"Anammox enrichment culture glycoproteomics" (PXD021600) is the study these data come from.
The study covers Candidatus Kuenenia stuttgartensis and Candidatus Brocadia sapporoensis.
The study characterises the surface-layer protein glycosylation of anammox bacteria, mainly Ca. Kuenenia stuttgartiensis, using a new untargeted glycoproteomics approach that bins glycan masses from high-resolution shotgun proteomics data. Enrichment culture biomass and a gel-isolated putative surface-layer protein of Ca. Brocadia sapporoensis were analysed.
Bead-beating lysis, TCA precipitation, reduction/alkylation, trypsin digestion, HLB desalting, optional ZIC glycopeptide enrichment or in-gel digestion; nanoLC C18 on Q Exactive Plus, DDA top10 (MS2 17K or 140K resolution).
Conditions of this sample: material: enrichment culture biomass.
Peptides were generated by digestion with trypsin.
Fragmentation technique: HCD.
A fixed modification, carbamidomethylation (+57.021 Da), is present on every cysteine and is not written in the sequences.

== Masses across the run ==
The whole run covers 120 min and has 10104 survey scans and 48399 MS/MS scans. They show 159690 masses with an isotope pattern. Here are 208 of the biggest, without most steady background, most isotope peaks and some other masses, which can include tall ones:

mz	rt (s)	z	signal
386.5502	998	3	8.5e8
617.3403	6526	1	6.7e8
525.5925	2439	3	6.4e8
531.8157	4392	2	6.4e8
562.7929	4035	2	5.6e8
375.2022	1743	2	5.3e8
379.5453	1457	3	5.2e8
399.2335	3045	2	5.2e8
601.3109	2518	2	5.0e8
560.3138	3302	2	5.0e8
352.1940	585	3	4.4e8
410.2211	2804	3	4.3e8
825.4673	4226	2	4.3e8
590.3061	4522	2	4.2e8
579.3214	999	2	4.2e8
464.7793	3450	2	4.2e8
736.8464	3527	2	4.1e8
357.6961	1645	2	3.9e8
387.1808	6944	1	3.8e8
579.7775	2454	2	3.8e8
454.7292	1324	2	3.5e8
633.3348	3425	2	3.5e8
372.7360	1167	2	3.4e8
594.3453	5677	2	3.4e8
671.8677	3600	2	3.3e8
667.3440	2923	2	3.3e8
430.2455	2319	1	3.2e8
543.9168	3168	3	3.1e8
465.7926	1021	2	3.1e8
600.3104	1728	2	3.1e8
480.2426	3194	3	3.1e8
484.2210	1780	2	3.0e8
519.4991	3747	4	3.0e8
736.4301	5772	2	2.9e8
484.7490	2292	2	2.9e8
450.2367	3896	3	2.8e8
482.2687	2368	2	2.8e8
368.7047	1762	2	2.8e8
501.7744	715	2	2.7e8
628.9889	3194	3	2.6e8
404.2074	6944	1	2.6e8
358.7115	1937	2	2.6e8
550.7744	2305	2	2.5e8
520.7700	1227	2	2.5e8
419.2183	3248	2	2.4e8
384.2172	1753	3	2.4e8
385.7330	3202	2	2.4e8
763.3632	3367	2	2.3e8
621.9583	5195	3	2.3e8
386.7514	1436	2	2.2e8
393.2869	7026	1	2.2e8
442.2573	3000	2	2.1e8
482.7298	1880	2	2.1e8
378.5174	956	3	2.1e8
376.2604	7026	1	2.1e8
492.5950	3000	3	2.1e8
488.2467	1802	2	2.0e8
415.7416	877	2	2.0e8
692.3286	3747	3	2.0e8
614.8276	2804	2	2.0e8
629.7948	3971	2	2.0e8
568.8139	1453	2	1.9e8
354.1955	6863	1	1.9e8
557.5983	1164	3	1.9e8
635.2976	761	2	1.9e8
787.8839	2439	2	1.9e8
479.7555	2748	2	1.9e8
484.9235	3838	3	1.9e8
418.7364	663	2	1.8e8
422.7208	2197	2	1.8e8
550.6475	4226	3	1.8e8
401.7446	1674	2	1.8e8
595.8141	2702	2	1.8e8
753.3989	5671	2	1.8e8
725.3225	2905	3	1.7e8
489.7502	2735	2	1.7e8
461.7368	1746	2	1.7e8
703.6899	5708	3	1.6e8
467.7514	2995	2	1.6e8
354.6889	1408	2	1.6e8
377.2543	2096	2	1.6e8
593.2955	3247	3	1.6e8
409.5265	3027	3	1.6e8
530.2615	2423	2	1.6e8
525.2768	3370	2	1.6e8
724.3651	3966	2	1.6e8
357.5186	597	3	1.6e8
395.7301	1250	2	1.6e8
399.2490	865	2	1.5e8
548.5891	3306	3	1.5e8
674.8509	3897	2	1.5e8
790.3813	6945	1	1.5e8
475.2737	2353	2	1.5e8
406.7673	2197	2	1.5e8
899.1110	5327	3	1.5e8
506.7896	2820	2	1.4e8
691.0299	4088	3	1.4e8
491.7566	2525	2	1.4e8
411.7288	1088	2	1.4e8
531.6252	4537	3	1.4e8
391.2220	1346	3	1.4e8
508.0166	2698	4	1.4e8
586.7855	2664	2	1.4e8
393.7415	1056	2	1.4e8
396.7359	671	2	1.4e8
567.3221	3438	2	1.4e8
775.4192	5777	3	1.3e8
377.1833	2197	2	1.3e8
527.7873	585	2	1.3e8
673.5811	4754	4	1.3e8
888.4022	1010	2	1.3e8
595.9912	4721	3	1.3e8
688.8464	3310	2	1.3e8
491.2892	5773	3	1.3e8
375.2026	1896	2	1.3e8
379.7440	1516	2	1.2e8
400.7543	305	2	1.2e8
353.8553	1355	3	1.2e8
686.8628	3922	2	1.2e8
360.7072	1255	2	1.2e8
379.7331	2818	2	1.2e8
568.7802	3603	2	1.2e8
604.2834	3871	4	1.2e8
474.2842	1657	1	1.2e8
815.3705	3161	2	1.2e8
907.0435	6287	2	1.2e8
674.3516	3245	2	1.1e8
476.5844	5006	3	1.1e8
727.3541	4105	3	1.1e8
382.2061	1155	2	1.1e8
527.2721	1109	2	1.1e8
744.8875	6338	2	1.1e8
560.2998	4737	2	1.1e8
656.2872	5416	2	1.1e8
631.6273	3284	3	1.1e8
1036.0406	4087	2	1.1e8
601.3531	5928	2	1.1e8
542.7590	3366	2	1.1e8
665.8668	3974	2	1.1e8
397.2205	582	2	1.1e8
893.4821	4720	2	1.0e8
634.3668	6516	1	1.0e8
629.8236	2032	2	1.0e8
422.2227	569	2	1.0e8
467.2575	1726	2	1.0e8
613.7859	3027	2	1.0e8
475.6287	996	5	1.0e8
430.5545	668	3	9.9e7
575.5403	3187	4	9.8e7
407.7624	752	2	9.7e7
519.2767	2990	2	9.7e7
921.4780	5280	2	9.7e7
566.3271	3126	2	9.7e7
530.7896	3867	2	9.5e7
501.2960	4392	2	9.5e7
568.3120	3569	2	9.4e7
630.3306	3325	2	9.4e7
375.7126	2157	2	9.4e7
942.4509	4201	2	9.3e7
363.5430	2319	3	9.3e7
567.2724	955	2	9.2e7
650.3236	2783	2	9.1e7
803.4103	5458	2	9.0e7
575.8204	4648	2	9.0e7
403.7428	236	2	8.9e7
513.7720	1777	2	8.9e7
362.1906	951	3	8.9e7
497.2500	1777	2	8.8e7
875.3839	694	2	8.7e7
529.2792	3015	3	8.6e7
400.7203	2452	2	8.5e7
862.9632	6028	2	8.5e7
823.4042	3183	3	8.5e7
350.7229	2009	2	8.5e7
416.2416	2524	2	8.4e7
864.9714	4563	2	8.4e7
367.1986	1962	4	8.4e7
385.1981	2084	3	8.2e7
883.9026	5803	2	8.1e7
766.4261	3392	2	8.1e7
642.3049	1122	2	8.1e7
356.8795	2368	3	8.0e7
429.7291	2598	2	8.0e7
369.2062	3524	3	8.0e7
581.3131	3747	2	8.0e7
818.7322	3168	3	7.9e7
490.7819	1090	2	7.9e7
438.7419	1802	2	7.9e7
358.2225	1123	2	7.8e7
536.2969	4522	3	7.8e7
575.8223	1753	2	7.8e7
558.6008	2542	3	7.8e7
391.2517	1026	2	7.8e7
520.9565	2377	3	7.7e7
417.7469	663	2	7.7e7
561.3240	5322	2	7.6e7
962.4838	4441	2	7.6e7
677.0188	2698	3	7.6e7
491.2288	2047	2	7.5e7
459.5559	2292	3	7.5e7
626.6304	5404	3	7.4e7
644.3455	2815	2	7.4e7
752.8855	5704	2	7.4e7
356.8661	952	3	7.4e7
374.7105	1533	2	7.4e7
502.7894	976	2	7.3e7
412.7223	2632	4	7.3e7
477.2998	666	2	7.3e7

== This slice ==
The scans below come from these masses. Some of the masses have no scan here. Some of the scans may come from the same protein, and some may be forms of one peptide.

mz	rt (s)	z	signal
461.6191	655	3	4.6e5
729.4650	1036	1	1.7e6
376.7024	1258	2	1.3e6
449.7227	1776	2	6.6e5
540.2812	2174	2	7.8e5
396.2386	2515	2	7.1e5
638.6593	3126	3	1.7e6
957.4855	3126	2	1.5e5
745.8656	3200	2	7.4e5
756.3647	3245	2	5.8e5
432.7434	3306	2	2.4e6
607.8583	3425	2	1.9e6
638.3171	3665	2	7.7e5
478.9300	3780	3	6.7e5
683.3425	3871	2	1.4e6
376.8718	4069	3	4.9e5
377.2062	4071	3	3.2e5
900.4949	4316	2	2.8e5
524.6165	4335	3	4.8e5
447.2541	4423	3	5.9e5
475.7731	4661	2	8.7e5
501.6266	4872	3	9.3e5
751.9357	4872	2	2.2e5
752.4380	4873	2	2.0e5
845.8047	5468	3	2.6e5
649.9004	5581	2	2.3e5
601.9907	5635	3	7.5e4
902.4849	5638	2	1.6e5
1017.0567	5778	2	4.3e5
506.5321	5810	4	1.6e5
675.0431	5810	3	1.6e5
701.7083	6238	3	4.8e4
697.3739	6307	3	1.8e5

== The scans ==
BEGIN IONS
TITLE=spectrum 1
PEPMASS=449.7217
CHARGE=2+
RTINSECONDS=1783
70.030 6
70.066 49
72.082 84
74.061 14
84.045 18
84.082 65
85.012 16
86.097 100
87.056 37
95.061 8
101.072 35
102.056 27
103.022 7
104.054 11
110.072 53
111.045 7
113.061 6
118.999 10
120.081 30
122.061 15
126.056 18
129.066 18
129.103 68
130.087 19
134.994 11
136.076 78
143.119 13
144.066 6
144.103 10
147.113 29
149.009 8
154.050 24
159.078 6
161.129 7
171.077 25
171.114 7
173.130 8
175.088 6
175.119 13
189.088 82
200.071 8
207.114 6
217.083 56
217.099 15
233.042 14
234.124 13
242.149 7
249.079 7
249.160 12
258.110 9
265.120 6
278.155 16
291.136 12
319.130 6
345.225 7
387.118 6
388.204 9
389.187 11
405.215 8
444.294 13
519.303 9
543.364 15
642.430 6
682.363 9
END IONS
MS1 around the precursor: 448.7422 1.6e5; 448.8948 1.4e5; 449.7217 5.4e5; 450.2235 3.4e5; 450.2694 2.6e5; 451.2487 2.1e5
Candidate sequences:
  SEYLQMK: 0.65
  something unlisted: 0.35
From: Carbamoyl phosphate synthase large chain (carB, Q1Q2K7, Kuenenia stuttgartiensis), if the peptide is right
Peak assignments: 86.097 = immonium L/I, 189.088 = a2, 136.076 = immonium Y, 129.103 = y1-18, 84.082 = immonium K-17, 217.083 = b2, 101.072 = immonium Q, 147.113 = y1, 102.056 = immonium E, 130.087 = y1-17, 84.045 = immonium E-18, 278.155 = y2, 104.054 = immonium M, 389.187 = y3-17, 682.363 = y5, 519.303 = y4, 388.204 = y3-18, 405.215 = int. YLQ

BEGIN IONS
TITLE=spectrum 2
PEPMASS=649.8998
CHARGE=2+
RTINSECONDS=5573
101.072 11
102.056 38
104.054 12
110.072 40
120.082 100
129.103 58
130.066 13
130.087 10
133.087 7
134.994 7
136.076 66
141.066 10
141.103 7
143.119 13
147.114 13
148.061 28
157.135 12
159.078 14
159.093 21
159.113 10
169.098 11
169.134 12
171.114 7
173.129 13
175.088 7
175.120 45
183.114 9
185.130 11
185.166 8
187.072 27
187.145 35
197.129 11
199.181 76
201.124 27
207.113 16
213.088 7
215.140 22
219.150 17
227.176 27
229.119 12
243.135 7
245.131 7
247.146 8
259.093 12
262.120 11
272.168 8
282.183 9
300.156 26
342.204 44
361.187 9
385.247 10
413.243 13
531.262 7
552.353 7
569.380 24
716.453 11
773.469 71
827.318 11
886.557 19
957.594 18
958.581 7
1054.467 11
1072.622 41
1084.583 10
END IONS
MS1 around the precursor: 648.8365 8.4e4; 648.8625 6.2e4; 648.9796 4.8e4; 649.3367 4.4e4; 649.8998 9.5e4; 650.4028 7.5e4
Candidate sequences:
  IIDAIGFPAIIR: 0.99
From: Carbamoyl phosphate synthase large chain (carB, Q1Q2K7, Kuenenia stuttgartiensis)
Peak assignments: 120.082 = immonium F, 199.181 = a2, 773.469 = y7, 175.120 = y1, 342.204 = b3, 1072.622 = y10, 227.176 = b2, 300.156 = int. IDA, 569.380 = y5, 886.557 = y8, 957.594 = y9, 413.243 = b4, 716.453 = y6, 385.247 = a4, 282.183 = int. PAI, 552.353 = y5-17

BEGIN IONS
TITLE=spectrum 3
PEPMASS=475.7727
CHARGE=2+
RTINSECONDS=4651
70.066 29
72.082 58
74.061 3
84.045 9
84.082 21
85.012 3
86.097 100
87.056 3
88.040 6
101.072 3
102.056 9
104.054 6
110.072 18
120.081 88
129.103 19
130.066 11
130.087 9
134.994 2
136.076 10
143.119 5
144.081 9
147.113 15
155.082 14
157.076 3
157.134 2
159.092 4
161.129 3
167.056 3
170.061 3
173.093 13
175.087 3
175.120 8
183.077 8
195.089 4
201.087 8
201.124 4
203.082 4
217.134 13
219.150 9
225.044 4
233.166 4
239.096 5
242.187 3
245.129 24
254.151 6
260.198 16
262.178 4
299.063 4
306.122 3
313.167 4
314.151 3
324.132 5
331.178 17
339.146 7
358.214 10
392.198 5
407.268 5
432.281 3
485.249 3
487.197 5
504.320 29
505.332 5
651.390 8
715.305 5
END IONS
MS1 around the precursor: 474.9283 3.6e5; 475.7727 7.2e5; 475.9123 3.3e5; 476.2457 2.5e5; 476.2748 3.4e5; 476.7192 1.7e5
Candidate sequences:
  EAVFPFLK: 0.90
  EAVFPFIK: 0.10
From: Carbamoyl phosphate synthase large chain (carB, Q1Q2K7, Kuenenia stuttgartiensis)
Peak assignments for the leading candidate: 86.097 = immonium L/I, 120.081 = immonium F, 72.082 = immonium V, 504.320 = y4, 70.066 = immonium P, 245.129 = int. FP, 84.082 = immonium K-17, 129.103 = y1-18, 260.198 = y2, 147.113 = y1, 217.134 = int. FP-28, 173.093 = a2, 358.214 = int. PFL, 102.056 = a1, 130.087 = y1-17, 84.045 = immonium E-18, 651.390 = y5, 183.077 = b2-18, 201.087 = b2, 407.268 = y3, 392.198 = int. FPF, 242.187 = y2-18

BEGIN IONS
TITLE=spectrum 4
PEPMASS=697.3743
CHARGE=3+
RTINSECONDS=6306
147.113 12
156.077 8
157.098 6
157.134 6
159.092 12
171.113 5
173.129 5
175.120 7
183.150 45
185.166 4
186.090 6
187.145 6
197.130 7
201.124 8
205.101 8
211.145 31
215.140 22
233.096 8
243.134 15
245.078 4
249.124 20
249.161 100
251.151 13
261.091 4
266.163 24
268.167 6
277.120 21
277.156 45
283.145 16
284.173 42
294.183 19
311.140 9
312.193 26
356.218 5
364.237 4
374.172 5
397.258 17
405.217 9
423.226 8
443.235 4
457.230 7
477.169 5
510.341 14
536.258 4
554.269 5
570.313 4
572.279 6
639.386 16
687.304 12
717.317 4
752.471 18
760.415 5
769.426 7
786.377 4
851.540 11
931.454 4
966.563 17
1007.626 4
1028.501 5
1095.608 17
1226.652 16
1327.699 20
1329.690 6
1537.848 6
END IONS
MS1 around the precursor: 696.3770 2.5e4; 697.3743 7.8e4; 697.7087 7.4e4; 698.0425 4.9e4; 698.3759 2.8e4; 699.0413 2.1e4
Candidate sequences:
  LYFEPLTMEDVLEIIHK: 0.99
From: Carbamoyl phosphate synthase large chain (carB, Q1Q2K7, Kuenenia stuttgartiensis)
Peak assignments: 249.161 = a2, 277.156 = b2, 183.150 = int. PL-28, 284.173 = y2, 211.145 = int. PL, 312.193 = int. PLT, 266.163 = y2-18, 215.140 = int. LT, 277.120 = int. FE, 1327.699 = y11, 249.124 = int. FE-28, 294.183 = int. PLT-18, 752.471 = y6, 397.258 = y3, 966.563 = y8, 1095.608 = y9, 1226.652 = y10, 639.386 = y5, 283.145 = int. YF-28, 243.134 = int. LE, 510.341 = y4, 251.151 = int. IH, 687.304 = int. PLTMED, 147.113 = y1, 851.540 = y7, 311.140 = int. YF, 233.096 = int. TM, 205.101 = int. TM-28, 197.130 = int. LT-18, 769.426 = y13^2, 457.230 = int. EDVL, 187.145 = int. LT-28, 1537.848 = y13, 572.279 = int. PLTME, 356.218 = int. LEI, 760.415 = y13-18^2, 374.172 = int. FEP, 477.169 = int. TMED, 261.091 = int. ME, 364.237 = int. IIH, 245.078 = int. ED, 443.235 = int. PLTM

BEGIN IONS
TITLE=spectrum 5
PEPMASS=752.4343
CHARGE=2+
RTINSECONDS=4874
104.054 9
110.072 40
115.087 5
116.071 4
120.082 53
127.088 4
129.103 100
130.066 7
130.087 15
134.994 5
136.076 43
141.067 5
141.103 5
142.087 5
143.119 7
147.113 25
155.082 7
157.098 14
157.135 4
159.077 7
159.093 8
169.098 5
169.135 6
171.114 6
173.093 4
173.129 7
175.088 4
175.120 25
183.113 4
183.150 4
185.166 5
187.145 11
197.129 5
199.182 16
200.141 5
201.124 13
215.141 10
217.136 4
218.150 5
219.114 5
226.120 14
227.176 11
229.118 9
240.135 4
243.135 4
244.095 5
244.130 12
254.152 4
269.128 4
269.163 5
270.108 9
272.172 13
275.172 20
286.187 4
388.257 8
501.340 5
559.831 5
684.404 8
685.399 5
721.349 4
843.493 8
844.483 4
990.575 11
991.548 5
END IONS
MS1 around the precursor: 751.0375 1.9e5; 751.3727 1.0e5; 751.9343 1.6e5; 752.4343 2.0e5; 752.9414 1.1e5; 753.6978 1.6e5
Candidate sequences:
  GVLDKFNVELIGAK at M+1: 0.95
From: Carbamoyl phosphate synthase large chain (carB, Q1Q2K7, Kuenenia stuttgartiensis)
Peak assignments: 129.103 = a2, 120.082 = immonium F, 147.113 = y1, 275.172 = y3, 199.182 = int. LI-28, 130.087 = y1-17, 157.098 = b2, 201.124 = y2-17, 244.130 = int. DK, 990.575 = y9, 227.176 = int. LI, 215.141 = int. EL-28, 229.118 = int. LD, 843.493 = y8, 388.257 = y4, 143.119 = int. IG-28, 171.114 = int. IG, 200.141 = y2-18, 559.831 = y10^2, 501.340 = y5, 218.150 = y2, 243.135 = int. EL

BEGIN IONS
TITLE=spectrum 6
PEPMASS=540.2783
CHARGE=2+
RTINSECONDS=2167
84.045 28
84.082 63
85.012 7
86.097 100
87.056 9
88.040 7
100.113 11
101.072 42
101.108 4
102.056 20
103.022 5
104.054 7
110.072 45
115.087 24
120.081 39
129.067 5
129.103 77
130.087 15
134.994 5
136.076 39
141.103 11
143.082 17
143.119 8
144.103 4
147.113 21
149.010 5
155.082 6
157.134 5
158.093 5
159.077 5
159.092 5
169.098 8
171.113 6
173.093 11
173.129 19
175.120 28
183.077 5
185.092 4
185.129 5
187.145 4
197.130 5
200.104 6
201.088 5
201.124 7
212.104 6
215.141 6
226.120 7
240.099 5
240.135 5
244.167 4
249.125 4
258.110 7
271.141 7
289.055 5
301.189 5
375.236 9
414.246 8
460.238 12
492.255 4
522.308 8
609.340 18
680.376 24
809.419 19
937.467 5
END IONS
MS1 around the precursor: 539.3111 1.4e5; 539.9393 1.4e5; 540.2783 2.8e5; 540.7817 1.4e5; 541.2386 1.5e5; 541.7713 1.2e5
Candidate sequences:
  AAQEASFSIR: 0.95
From: Carbamoyl phosphate synthase large chain (carB, Q1Q2K7, Kuenenia stuttgartiensis)
Peak assignments: 86.097 = immonium L/I, 101.072 = immonium Q, 120.081 = immonium F, 84.045 = immonium E-18, 175.120 = y1, 115.087 = a2, 680.376 = y6, 102.056 = immonium E, 809.419 = y7, 609.340 = y5, 143.082 = b2, 460.238 = y8-18^2, 375.236 = y3, 522.308 = y4, 271.141 = b3, 158.093 = y1-17

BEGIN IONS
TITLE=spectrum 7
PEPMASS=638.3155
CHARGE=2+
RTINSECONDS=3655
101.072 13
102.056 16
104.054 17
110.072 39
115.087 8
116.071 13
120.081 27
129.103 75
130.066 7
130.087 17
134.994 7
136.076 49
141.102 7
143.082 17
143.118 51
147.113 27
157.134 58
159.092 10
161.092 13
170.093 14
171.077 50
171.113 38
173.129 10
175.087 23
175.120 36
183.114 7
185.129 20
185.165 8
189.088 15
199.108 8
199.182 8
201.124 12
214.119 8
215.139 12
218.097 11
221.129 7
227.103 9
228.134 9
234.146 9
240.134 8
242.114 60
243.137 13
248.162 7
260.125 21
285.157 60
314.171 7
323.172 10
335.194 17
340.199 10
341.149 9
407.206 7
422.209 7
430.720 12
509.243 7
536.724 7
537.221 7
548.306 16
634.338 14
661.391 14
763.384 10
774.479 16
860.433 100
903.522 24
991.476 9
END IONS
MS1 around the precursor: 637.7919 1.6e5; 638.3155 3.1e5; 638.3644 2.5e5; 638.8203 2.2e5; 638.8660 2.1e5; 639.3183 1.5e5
Candidate sequences:
  GLNMPENITMR: 0.99
From: Carbamoyl phosphate synthase large chain (carB, Q1Q2K7, Kuenenia stuttgartiensis)
Peak assignments: 860.433 = y7, 285.157 = b3, 143.118 = a2, 171.113 = b2, 175.120 = y1, 104.054 = immonium M, 102.056 = immonium E, 634.338 = y5, 430.720 = y7^2, 763.384 = y6, 991.476 = y8, 341.149 = int. PEN, 407.206 = y3, 422.209 = y7-17^2
Looks chimeric with: STAIELINVSTK/2 at m/z 638.37, with 147.113 = y1, 189.088 = b2, 248.162 = y2, 260.125 = b3, 335.194 = y3, 548.306 = y5, 661.391 = y6, 774.479 = y7, 903.522 = y8

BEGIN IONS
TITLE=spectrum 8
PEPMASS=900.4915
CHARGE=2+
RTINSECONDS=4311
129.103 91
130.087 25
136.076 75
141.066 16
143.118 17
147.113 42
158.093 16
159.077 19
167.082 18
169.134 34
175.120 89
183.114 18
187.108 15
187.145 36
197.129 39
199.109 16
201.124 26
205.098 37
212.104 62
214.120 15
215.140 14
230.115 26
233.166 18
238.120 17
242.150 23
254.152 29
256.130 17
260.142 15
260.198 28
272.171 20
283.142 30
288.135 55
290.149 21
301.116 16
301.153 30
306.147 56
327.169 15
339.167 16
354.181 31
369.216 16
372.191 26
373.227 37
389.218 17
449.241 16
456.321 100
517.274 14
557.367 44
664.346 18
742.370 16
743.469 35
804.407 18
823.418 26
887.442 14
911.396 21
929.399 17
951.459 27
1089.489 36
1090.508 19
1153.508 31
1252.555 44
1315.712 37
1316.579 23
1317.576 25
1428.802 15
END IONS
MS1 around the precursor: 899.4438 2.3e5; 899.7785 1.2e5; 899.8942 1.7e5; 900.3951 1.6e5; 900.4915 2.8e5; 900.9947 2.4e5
Candidate sequences:
  GTAAALSEENISVTPVLK: 0.99
From: Carbamoyl phosphate synthase large chain (carB, Q1Q2K7, Kuenenia stuttgartiensis)
Peak assignments: 456.321 = y4, 129.103 = y1-18, 212.104 = b3-18, 557.367 = y5, 147.113 = y1, 1315.712 = y12, 743.469 = y7, 354.181 = b5-18, 283.142 = b4-18, 301.153 = b4, 260.198 = y2, 372.191 = b5, 230.115 = b3, 130.087 = y1-17, 159.077 = b2, 141.066 = b2-18, 214.120 = int. AAA, 1428.802 = y13
Looks chimeric with: FGTIYSDM(+15.99)GM(+15.99)FQVDR/2 at m/z 899.90, with 175.120 = y1, 205.098 = b2, 290.149 = y2, 306.147 = b3, 389.218 = y3, 517.274 = y4, 664.346 = y5

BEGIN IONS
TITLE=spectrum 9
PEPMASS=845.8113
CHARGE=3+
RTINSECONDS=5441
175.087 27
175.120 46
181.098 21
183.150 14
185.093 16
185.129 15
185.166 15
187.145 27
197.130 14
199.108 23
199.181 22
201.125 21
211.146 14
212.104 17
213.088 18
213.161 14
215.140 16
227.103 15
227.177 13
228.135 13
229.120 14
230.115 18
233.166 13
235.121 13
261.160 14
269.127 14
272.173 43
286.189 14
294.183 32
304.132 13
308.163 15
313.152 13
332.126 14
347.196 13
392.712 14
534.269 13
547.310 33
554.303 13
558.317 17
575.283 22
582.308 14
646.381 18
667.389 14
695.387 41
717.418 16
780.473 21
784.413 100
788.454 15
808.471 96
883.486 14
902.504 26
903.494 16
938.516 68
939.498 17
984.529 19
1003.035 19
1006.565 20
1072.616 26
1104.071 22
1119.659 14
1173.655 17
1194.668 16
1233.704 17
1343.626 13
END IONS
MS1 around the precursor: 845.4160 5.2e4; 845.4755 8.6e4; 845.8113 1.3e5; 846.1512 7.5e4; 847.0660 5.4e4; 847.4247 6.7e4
Candidate sequences:
  ERPQAILPTLGGQTGLNAAVSLAEK at M+1: 0.98
From: Carbamoyl phosphate synthase large chain (carB, Q1Q2K7, Kuenenia stuttgartiensis)
Peak assignments: 808.471 = b7, 695.387 = b6, 547.310 = y5, 902.504 = y9, 1072.616 = y11, 780.473 = a7, 1006.565 = b9, 646.381 = y6, 1173.655 = y12, 1233.704 = b12, 1194.668 = b24^2, 717.418 = y7, 788.454 = y8, 582.308 = b5, 667.389 = a6, 1119.659 = b10, 269.127 = b2-17, 347.196 = y3, 228.135 = int. LGG

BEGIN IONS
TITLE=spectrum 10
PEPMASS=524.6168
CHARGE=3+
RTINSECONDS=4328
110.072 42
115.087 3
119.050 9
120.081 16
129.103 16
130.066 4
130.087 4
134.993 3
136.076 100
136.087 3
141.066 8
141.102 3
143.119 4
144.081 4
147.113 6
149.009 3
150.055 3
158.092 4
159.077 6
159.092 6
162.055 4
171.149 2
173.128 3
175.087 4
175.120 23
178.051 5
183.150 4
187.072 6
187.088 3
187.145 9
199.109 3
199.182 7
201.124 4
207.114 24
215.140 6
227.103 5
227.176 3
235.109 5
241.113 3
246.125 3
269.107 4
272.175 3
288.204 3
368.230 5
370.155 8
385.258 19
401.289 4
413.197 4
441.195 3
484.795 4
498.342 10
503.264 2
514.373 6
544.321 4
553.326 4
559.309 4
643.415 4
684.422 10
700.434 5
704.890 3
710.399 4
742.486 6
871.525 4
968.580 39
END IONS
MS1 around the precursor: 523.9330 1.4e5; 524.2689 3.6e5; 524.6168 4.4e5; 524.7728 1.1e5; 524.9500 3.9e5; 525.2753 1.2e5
Candidate sequences:
  YATMHPEVELLLR: 0.99
From: Putative undecaprenyl-phosphate mannosyltransferase (KsCSTR_15630, Q1Q1P2, Kuenenia stuttgartiensis)
Peak assignments: 136.076 = immonium Y, 110.072 = immonium H, 968.580 = y8, 207.114 = a2, 175.120 = y1, 370.155 = int. TMH, 199.182 = int. LL-28, 742.486 = y6, 514.373 = y4, 235.109 = b2, 227.103 = int. PE, 401.289 = y3, 553.326 = y9^2, 544.321 = y9-18^2, 643.415 = y5, 269.107 = int. MH, 871.525 = y7, 484.795 = y8^2, 158.092 = y1-17, 441.195 = int. ATMH, 704.890 = y12^2, 288.204 = y2, 227.176 = int. LL, 199.109 = int. PE-28, 241.113 = int. MH-28

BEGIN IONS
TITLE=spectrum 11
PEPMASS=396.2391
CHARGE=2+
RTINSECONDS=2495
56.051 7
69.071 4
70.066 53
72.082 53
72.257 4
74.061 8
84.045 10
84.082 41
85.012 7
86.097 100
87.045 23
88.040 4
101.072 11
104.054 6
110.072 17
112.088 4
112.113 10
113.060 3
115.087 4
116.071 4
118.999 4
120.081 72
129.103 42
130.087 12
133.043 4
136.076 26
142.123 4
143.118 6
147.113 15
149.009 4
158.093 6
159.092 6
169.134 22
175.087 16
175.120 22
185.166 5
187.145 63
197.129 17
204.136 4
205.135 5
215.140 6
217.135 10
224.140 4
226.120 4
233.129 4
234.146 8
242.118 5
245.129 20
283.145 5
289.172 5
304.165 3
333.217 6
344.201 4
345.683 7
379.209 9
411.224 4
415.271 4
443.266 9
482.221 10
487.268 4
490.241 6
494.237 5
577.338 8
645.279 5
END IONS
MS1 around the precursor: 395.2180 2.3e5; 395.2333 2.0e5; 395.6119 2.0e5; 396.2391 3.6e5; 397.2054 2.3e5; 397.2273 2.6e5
Candidate sequences:
  TIPFVSK: 0.90
From: Carbamoyl phosphate synthase large chain (carB, Q1Q2K7, Kuenenia stuttgartiensis)
Peak assignments: 86.097 = immonium L/I, 120.081 = immonium F, 187.145 = a2, 72.082 = immonium V, 70.066 = immonium P, 129.103 = y1-18, 84.082 = immonium K-17, 245.129 = int. PF, 197.129 = b2-18, 147.113 = y1, 130.087 = y1-17, 217.135 = int. PF-28, 234.146 = y2, 577.338 = y5, 74.061 = a1, 215.140 = b2, 333.217 = y3, 289.172 = y5^2, 344.201 = int. PFV

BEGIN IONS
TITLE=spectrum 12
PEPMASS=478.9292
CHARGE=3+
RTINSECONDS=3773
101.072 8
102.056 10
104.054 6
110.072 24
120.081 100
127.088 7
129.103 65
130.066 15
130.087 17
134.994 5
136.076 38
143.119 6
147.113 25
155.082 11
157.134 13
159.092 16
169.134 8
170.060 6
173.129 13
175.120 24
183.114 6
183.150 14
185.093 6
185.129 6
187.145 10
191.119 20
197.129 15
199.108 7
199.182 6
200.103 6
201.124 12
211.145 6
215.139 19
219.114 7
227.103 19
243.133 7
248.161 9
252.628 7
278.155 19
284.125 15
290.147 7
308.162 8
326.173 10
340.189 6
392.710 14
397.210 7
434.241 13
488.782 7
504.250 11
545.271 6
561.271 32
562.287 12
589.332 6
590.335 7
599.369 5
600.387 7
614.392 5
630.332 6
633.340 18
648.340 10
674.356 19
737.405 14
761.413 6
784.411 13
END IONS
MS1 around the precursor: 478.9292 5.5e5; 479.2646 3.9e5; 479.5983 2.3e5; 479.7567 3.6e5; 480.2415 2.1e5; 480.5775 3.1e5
Candidate sequences:
  FKGVDTLLGPEMK: 0.80
  FKGVDTILGPEMK: 0.15
From: Carbamoyl phosphate synthase large chain (carB, Q1Q2K7, Kuenenia stuttgartiensis)
Peak assignments for the leading candidate: 120.081 = immonium F, 129.103 = y1-18, 561.271 = y5, 147.113 = y1, 278.155 = y2, 674.356 = y6, 130.087 = y1-17, 284.125 = int. GPE, 504.250 = y4, 102.056 = immonium E, 648.340 = b6, 397.210 = int. LGPE, 252.628 = y4^2, 630.332 = b6-18, 104.054 = immonium M

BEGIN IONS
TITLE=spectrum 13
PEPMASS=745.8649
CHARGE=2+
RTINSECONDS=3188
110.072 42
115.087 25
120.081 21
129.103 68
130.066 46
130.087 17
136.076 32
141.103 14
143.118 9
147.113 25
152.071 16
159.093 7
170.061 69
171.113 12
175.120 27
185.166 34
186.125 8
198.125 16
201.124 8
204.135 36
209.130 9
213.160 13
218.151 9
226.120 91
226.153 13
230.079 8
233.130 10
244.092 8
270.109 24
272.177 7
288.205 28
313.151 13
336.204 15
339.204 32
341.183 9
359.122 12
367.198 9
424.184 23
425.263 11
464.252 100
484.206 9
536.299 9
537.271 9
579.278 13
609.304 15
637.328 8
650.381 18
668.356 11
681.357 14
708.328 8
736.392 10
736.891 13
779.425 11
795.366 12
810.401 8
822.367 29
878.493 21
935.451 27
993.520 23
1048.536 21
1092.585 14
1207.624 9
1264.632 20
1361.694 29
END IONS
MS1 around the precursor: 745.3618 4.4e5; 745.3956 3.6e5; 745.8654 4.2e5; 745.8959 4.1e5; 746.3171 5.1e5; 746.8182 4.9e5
Candidate sequences:
  ESPQLINEDPYGK at M+1: 0.99
From: Glycine cleavage system H protein (gcvH, Q1PZB2, Kuenenia stuttgartiensis)
Peak assignments: 464.252 = y4, 129.103 = y1-18, 204.135 = y2, 136.076 = immonium Y, 339.204 = int. PQL, 822.367 = y7, 935.451 = y8, 147.113 = y1, 424.184 = b4-18, 1048.536 = y9, 130.087 = y1-17, 579.278 = y5, 313.151 = int. SPQ, 359.122 = int. NED, 537.271 = b5-18, 367.198 = y3, 637.328 = y11^2, 708.328 = y6, 186.125 = y2-18

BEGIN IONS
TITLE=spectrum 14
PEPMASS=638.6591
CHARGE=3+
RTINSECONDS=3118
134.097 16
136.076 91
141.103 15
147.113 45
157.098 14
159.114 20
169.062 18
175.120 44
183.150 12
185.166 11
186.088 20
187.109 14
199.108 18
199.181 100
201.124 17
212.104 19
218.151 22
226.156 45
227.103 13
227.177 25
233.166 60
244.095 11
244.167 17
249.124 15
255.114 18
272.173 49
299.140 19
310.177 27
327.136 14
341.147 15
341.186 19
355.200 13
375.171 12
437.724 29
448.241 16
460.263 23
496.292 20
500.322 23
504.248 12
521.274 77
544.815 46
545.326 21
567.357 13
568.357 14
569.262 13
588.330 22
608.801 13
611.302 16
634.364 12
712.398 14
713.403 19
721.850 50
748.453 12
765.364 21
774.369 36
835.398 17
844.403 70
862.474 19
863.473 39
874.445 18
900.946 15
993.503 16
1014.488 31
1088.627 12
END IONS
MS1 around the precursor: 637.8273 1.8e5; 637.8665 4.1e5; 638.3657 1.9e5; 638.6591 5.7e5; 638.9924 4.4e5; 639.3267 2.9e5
Candidate sequences:
  ILGTSPENIDVAEDRER: 0.99
From: Carbamoyl phosphate synthase large chain (carB, Q1Q2K7, Kuenenia stuttgartiensis)
Peak assignments: 199.181 = a2, 844.403 = y15^2, 721.850 = y12^2, 175.120 = y1, 437.724 = y7^2, 227.177 = b2, 460.263 = y3, 765.364 = y13^2, 874.445 = y7, 835.398 = y15-18^2, 341.147 = int. PEN, 900.946 = y16^2, 569.262 = int. PENID, 608.801 = y10^2

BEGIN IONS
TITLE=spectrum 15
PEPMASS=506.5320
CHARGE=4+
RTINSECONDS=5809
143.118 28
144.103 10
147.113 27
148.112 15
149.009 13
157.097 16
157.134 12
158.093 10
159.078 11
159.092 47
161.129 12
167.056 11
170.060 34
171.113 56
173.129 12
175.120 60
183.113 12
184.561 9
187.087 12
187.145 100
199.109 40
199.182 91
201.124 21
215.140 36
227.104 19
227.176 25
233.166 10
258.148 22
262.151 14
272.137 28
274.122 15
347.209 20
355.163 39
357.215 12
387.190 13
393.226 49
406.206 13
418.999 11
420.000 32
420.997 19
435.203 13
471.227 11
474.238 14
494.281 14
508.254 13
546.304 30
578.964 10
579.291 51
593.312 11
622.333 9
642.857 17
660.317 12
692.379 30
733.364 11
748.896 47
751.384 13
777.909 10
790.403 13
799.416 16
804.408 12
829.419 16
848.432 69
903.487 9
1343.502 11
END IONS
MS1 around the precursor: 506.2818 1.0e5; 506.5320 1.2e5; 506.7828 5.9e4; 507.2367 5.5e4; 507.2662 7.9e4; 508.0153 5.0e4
Candidate sequences:
  LITPTPDRLWHIADAFR at M+1: 0.99
From: Carbamoyl phosphate synthase large chain (carB, Q1Q2K7, Kuenenia stuttgartiensis)
Peak assignments: 199.182 = a2, 175.120 = y1, 579.291 = y5, 393.226 = y3, 748.896 = y12^2, 159.092 = immonium W, 692.379 = y6, 227.176 = b2, 642.857 = y10^2, 799.416 = y13^2, 829.419 = y7, 508.254 = y4, 406.206 = y7-18^2, 790.403 = y13-18^2, 158.093 = y1-17

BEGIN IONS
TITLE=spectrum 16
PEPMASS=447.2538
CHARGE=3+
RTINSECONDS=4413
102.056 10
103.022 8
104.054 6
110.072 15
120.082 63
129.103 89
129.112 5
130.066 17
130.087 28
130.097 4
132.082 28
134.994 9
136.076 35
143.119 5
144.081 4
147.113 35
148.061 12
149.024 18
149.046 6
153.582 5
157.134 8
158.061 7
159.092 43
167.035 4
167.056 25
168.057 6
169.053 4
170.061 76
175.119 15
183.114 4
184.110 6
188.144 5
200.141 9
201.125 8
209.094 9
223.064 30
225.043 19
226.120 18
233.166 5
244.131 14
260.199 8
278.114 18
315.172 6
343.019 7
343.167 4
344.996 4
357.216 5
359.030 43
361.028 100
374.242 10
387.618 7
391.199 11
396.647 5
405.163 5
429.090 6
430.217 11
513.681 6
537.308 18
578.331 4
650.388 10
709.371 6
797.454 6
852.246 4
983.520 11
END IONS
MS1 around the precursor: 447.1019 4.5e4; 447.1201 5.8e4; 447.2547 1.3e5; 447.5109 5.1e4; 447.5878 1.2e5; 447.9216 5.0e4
Candidate sequences:
  IDKWFLYNIK: 0.99
From: Carbamoyl phosphate synthase large chain (carB, Q1Q2K7, Kuenenia stuttgartiensis)
Peak assignments: 129.103 = y1-18, 120.082 = immonium F, 159.092 = immonium W, 147.113 = y1, 136.076 = immonium Y, 130.087 = y1-17, 537.308 = y4, 391.199 = int. LYN, 983.520 = y7, 374.242 = y3, 650.388 = y5, 201.125 = a2, 260.199 = y2, 797.454 = y6, 357.216 = b3

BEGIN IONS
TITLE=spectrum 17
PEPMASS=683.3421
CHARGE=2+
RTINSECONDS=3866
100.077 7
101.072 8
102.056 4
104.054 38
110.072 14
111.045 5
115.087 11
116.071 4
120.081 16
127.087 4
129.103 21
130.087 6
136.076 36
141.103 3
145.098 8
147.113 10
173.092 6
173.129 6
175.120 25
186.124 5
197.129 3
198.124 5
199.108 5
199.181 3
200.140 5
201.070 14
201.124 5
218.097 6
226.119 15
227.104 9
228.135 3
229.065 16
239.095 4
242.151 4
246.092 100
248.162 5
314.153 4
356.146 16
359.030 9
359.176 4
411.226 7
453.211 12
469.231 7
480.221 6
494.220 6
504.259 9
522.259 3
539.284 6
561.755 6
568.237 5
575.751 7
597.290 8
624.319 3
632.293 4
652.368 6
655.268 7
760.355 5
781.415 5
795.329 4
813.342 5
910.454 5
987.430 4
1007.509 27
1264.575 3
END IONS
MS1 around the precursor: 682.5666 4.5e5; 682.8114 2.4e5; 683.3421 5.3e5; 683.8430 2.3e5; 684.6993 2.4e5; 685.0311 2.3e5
Candidate sequences:
  MNIPEELQYTK: 0.99
From: Glycine cleavage system H protein (gcvH, Q1PZB2, Kuenenia stuttgartiensis)
Peak assignments: 246.092 = b2, 104.054 = immonium M, 136.076 = immonium Y, 1007.509 = y8, 129.103 = y1-18, 356.146 = int. PEE, 229.065 = b2-17, 147.113 = y1, 504.259 = y8^2, 227.104 = int. PE, 101.072 = immonium Q, 597.290 = int. PEELQ, 469.231 = int. IPEE, 411.226 = y3, 130.087 = y1-17, 218.097 = a2, 652.368 = y5, 539.284 = y4, 781.415 = y6, 200.140 = int. NI-28, 199.108 = int. PE-28, 910.454 = y7, 760.355 = int. PEELQY, 248.162 = y2, 102.056 = immonium E, 359.176 = b3, 242.151 = int. LQ, 522.259 = y4-17, 228.135 = int. NI

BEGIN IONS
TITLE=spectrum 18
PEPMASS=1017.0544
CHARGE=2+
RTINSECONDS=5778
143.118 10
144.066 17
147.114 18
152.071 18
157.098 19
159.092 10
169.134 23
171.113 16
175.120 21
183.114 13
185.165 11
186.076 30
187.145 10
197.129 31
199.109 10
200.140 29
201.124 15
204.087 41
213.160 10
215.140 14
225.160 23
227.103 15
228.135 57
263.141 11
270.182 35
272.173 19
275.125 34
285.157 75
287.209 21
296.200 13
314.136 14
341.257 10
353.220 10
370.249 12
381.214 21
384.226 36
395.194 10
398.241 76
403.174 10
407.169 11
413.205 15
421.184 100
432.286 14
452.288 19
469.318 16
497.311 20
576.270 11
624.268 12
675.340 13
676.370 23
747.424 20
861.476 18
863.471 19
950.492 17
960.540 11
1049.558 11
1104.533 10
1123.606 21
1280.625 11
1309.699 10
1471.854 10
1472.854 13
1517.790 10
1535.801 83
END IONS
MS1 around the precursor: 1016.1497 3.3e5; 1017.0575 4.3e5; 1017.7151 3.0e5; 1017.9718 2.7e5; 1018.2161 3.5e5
Candidate sequences:
  IGVQVPESVYVNSLDTALK at M+1: 0.99
From: Carbamoyl phosphate synthase large chain (carB, Q1Q2K7, Kuenenia stuttgartiensis)
Peak assignments: 1535.801 = y14, 398.241 = b4, 285.157 = int. GVQ, 384.226 = int. GVQV, 270.182 = b3, 381.214 = b4-17, 1123.606 = y10, 497.311 = b5, 747.424 = y7, 147.114 = y1, 861.476 = y8, 171.113 = b2, 469.318 = a5, 413.205 = int. VPES, 314.136 = int. PES, 432.286 = y4, 675.340 = int. PESVYV, 370.249 = a4, 960.540 = y9, 576.270 = int. PESVY, 143.118 = a2, 1309.699 = y12, 1517.790 = y14-18

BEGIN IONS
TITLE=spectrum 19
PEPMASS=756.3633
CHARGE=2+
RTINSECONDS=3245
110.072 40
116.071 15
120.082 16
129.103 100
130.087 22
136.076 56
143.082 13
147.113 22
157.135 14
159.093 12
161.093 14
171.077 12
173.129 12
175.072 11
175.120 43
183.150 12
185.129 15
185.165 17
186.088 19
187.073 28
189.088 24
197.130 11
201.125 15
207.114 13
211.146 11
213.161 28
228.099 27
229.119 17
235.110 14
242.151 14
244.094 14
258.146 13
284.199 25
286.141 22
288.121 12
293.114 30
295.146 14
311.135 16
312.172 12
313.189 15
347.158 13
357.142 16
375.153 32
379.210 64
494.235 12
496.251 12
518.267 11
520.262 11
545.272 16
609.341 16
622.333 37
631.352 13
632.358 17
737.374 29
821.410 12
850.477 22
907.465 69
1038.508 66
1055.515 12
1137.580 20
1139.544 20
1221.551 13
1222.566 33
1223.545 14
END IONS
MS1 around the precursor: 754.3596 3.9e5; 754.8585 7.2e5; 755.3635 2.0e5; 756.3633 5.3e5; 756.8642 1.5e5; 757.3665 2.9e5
Candidate sequences:
  STGEVMGLDKDFGR: 0.90
  STGEVMGIDKDFGR: 0.10
From: Carbamoyl phosphate synthase large chain (carB, Q1Q2K7, Kuenenia stuttgartiensis)
Peak assignments for the leading candidate: 907.465 = y8, 1038.508 = y9, 379.210 = y3, 175.120 = y1, 622.333 = y5, 375.153 = b4, 228.099 = b3-18, 189.088 = b2, 286.141 = int. GEV, 1137.580 = y10, 120.082 = immonium F, 357.142 = b4-18, 161.093 = a2, 347.158 = a4, 288.121 = int. TGE, 494.235 = y4, 171.077 = b2-18

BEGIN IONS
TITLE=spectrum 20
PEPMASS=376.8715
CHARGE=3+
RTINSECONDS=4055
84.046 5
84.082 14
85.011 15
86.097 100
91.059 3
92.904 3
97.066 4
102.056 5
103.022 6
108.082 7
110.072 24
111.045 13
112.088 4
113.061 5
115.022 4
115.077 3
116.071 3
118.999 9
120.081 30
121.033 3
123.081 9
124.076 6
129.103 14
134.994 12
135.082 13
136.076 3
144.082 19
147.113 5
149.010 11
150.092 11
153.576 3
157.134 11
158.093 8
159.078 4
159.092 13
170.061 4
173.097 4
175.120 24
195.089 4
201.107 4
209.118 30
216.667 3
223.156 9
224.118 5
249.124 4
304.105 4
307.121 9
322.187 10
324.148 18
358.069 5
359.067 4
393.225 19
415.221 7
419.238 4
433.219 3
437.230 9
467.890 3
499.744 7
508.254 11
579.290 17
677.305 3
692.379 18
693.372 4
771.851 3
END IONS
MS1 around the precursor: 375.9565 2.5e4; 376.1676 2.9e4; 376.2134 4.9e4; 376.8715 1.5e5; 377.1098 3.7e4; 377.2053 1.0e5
Candidate sequences:
  LWHIADAFR: 0.99
From: Carbamoyl phosphate synthase large chain (carB, Q1Q2K7, Kuenenia stuttgartiensis)
Peak assignments: 86.097 = immonium L/I, 120.081 = immonium F, 175.120 = y1, 110.072 = immonium H, 393.225 = y3, 692.379 = y6, 324.148 = int. WH, 579.290 = y5, 159.092 = immonium W, 508.254 = y4, 322.187 = y2, 437.230 = b3, 158.093 = y1-17, 415.221 = y7^2, 499.744 = y8-17^2, 112.088 = immonium R-17

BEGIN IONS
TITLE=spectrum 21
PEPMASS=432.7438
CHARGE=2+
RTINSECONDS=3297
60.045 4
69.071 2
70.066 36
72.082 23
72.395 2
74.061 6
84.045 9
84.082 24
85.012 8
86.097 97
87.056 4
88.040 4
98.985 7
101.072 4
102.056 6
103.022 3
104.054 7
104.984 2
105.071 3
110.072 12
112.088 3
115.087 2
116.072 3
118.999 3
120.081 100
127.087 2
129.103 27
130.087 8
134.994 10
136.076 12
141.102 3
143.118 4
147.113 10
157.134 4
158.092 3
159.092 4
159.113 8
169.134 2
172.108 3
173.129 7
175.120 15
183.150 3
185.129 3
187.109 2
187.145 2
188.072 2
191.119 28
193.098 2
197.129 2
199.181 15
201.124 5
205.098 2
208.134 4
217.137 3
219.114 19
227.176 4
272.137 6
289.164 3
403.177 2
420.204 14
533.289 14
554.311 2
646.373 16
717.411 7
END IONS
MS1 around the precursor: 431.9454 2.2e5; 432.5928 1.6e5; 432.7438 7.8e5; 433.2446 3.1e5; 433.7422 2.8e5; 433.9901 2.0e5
Candidate sequences:
  FALLMNR: 0.99
From: Carbamoyl phosphate synthase large chain (carB, Q1Q2K7, Kuenenia stuttgartiensis)
Peak assignments: 120.081 = immonium F, 86.097 = immonium L/I, 191.119 = a2, 219.114 = b2, 646.373 = y5, 175.120 = y1, 199.181 = int. LL-28, 533.289 = y4, 420.204 = y3, 717.411 = y6, 104.054 = immonium M, 272.137 = y2-17, 227.176 = int. LL, 87.056 = immonium N, 157.134 = int. AL-28, 289.164 = y2, 158.092 = y1-17, 112.088 = immonium R-17, 185.129 = int. AL, 403.177 = y3-17

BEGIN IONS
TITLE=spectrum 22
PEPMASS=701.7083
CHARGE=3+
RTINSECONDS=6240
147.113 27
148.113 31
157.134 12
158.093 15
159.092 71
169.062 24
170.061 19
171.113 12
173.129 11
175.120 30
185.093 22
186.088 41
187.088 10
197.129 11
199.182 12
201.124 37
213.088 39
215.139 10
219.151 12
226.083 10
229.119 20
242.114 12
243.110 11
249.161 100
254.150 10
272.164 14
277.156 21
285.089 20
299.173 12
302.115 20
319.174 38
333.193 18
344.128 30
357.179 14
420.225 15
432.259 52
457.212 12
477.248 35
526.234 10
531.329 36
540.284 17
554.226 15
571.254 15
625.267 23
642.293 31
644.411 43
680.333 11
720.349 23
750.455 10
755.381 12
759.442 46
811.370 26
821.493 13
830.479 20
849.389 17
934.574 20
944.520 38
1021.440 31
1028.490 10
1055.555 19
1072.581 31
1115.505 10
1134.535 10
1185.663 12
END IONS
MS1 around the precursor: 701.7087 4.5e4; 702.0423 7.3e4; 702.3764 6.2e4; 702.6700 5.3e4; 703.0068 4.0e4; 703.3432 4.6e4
Candidate sequences:
  YIPDMLNAIQNADLVIGSR: 0.99
From: Putative undecaprenyl-phosphate mannosyltransferase (KsCSTR_15630, Q1Q1P2, Kuenenia stuttgartiensis)
Peak assignments: 249.161 = a2, 432.259 = y4, 759.442 = y7, 644.411 = y6, 319.174 = y3, 944.520 = y9, 531.329 = y5, 1072.581 = y10, 642.293 = int. PDMLNA, 344.128 = int. PDM, 175.120 = y1, 277.156 = b2, 830.479 = y8, 1055.555 = y10-17, 571.254 = int. PDMLN, 158.093 = y1-17, 457.212 = int. IPDM, 1185.663 = y11, 299.173 = int. LNA

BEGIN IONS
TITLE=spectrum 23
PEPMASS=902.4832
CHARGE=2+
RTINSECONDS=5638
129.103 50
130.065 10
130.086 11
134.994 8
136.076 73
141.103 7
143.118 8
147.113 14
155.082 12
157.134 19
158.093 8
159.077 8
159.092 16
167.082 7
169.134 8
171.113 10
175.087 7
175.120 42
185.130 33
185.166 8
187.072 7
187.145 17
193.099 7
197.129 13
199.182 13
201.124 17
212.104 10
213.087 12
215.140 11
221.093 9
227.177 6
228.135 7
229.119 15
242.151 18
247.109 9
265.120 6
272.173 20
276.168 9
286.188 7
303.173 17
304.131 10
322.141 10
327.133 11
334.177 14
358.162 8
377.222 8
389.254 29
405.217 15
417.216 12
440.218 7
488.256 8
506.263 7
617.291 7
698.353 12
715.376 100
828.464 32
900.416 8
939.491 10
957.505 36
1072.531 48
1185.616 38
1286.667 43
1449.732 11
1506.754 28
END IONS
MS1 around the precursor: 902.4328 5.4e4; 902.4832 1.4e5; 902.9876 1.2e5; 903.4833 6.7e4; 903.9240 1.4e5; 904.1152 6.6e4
Candidate sequences:
  LAIGYTLDEIPNDITR: 0.99
From: Carbamoyl phosphate synthase large chain (carB, Q1Q2K7, Kuenenia stuttgartiensis)
Peak assignments: 715.376 = y6, 136.076 = immonium Y, 1072.531 = y9, 1286.667 = y11, 175.120 = y1, 1185.616 = y10, 957.505 = y8, 185.130 = b2, 828.464 = y7, 389.254 = y3, 1506.754 = y13, 157.134 = a2, 242.151 = int. AIG, 187.145 = int. TL-28, 201.124 = int. LD-28, 405.217 = int. AIGY, 229.119 = int. LD, 334.177 = int. IGY, 197.129 = int. TL-18, 698.353 = y6-17, 215.140 = int. TL, 1449.732 = y12, 327.133 = int. PND, 171.113 = int. IG, 212.104 = int. PN, 939.491 = y8-18, 304.131 = int. GYT-18, 322.141 = int. GYT, 276.168 = y2, 247.109 = int. YT-18, 221.093 = int. GY, 143.118 = int. IG-28, 158.093 = y1-17, 358.162 = int. LDE, 193.099 = int. GY-28, 440.218 = int. IPND, 265.120 = int. YT

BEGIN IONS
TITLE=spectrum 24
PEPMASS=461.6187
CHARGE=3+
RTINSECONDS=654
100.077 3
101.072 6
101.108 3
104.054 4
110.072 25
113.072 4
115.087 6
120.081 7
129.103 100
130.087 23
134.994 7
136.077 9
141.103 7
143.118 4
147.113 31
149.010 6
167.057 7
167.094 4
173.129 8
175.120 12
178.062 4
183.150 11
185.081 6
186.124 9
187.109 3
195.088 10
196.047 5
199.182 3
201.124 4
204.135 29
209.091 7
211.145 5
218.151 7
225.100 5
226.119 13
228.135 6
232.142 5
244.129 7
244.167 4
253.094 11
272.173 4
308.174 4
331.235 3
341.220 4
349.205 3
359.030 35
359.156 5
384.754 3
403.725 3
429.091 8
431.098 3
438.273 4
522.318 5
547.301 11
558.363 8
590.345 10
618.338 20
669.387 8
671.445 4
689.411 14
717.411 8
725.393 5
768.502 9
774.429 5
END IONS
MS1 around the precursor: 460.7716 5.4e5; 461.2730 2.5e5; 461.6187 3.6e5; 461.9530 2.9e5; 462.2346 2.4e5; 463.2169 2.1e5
Candidate sequences:
  DKDKKPIVQIAK: 0.99
From: Carbamoyl phosphate synthase large chain (carB, Q1Q2K7, Kuenenia stuttgartiensis)
Peak assignments: 129.103 = y1-18, 147.113 = y1, 130.087 = y1-17, 226.119 = b2-18, 768.502 = y7, 558.363 = y5, 244.129 = b2, 218.151 = y2, 101.072 = immonium Q, 359.156 = b3, 308.174 = b5^2, 201.124 = y2-17, 671.445 = y6, 384.754 = y7^2, 331.235 = y3, 101.108 = immonium K

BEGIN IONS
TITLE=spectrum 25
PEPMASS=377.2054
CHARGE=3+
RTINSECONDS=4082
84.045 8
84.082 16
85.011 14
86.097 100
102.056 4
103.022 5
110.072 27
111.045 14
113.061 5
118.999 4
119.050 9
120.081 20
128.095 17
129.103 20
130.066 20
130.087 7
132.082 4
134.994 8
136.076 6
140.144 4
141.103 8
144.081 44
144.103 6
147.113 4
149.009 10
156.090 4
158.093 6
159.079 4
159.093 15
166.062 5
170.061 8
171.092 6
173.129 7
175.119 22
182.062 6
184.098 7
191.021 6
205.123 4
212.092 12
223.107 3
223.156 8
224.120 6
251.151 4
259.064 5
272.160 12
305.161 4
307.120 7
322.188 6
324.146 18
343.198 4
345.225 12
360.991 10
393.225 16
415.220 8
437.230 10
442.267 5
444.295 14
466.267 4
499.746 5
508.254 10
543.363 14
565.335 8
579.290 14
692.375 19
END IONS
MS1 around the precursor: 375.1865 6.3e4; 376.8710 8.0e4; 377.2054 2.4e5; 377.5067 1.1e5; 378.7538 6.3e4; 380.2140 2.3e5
Candidate sequences:
  LWHIADAFR at M+1: 0.99
From: Carbamoyl phosphate synthase large chain (carB, Q1Q2K7, Kuenenia stuttgartiensis)
Peak assignments: 86.097 = immonium L/I, 110.072 = immonium H, 175.119 = y1, 120.081 = immonium F, 692.375 = y6, 393.225 = y3, 159.093 = immonium W, 579.290 = y5, 437.230 = b3, 508.254 = y4, 415.220 = y7^2, 158.093 = y1-17, 322.188 = y2, 499.746 = y8-17^2, 305.161 = y2-17

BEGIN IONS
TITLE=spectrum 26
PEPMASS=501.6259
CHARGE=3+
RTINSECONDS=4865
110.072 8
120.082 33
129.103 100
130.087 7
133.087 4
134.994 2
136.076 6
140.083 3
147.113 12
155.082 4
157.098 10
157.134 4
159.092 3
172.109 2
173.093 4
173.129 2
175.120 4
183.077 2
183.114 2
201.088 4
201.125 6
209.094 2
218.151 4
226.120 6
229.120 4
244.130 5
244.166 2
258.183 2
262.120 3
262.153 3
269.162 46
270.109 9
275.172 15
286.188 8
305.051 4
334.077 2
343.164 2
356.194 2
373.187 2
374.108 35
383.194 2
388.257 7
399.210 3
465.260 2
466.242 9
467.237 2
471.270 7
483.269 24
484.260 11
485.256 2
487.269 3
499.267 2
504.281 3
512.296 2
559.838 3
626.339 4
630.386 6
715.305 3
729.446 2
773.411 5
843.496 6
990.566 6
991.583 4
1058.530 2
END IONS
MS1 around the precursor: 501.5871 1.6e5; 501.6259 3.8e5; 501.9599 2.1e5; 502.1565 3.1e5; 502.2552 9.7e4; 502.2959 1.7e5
Candidate sequences:
  GVLDKFNVELIGAK: 0.99
From: Carbamoyl phosphate synthase large chain (carB, Q1Q2K7, Kuenenia stuttgartiensis)
Peak assignments: 129.103 = a2, 120.082 = immonium F, 275.172 = y3, 147.113 = y1, 157.098 = b2, 130.087 = y1-17, 388.257 = y4, 630.386 = y6, 990.566 = y9, 843.496 = y8, 201.125 = y2-17, 244.130 = int. DK, 218.151 = y2, 229.120 = int. LD, 487.269 = y9-17^2, 559.838 = y10^2, 504.281 = int. LDKF, 262.120 = int. FN, 729.446 = y7, 343.164 = int. NVE
Looks chimeric with: EAFPGDIFNIHSR/3 at m/z 501.59, with 175.120 = y1, 201.088 = b2, 262.153 = y2, 399.210 = y3, 512.296 = y4, 626.339 = y5, 773.411 = y6

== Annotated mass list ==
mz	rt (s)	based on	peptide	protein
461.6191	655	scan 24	DKDKKPIVQIAK	carB
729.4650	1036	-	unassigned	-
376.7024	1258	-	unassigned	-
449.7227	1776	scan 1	SEYLQMK (uncertain)	carB, if the peptide is right
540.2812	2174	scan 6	AAQEASFSIR	carB
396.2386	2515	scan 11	TIPFVSK	carB
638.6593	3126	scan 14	ILGTSPENIDVAEDRER	carB
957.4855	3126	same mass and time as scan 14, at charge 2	ILGTSPENIDVAEDRER	carB
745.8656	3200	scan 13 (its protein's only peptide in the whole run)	ESPQLINEDPYGK at M+1	gcvH (rests on one peptide)
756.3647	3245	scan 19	STGEVMGLDKDFGR	carB
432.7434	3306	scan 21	FALLMNR	carB
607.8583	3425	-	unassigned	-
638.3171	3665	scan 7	GLNMPENITMR	carB
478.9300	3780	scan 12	FKGVDTLLGPEMK (I or L uncertain)	carB
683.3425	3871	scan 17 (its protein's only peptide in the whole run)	MNIPEELQYTK	gcvH (rests on one peptide)
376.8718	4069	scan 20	LWHIADAFR	carB
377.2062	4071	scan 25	LWHIADAFR at M+1	carB
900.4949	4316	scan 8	GTAAALSEENISVTPVLK	carB
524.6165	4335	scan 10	YATMHPEVELLLR	Putative undecaprenyl-phosphate mannosyltransferase (Q1Q1P2)
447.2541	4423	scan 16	IDKWFLYNIK	carB
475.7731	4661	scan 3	EAVFPFLK	carB
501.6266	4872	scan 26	GVLDKFNVELIGAK	carB
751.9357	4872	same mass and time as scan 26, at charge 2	GVLDKFNVELIGAK	carB
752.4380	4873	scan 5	GVLDKFNVELIGAK at M+1	carB
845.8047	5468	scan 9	ERPQAILPTLGGQTGLNAAVSLAEK at M+1	carB
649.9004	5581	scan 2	IIDAIGFPAIIR	carB
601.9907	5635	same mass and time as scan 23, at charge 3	LAIGYTLDEIPNDITR	carB
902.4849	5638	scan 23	LAIGYTLDEIPNDITR	carB
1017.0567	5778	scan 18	IGVQVPESVYVNSLDTALK at M+1	carB
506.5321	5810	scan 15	LITPTPDRLWHIADAFR at M+1	carB
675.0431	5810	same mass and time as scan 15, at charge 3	LITPTPDRLWHIADAFR at M+1	carB
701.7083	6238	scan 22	YIPDMLNAIQNADLVIGSR	Putative undecaprenyl-phosphate mannosyltransferase (Q1Q1P2)
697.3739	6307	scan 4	LYFEPLTMEDVLEIIHK	carB

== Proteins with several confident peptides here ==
- Scans 2, 3, 4, 5, 6, 7, 8, 9, 11, 12, 14, 15, 16, 18, 19, 20, 21, 23, 24, 25 and 26: 19 peptides of Carbamoyl phosphate synthase large chain (carB, Q1Q2K7, Kuenenia stuttgartiensis). These scans cover residues 81-119, 139-169, 326-341, 432-448, 462-471, 634-650, 679-702, 867-873, 894-904, 910-944, 969-980, 994-1011 and 1039-1048 of its 1091 residues. Scan 1 may belong here too.
- Scans 10 and 22: 2 peptides of Putative undecaprenyl-phosphate mannosyltransferase (KsCSTR_15630, Q1Q1P2, Kuenenia stuttgartiensis). These scans cover residues 51-63 and 101-119 of its 248 residues.
- Scans 13 and 17: 2 peptides of Glycine cleavage system H protein (gcvH, Q1PZB2, Kuenenia stuttgartiensis). These scans cover residues 1-11 and 86-98 of its 129 residues.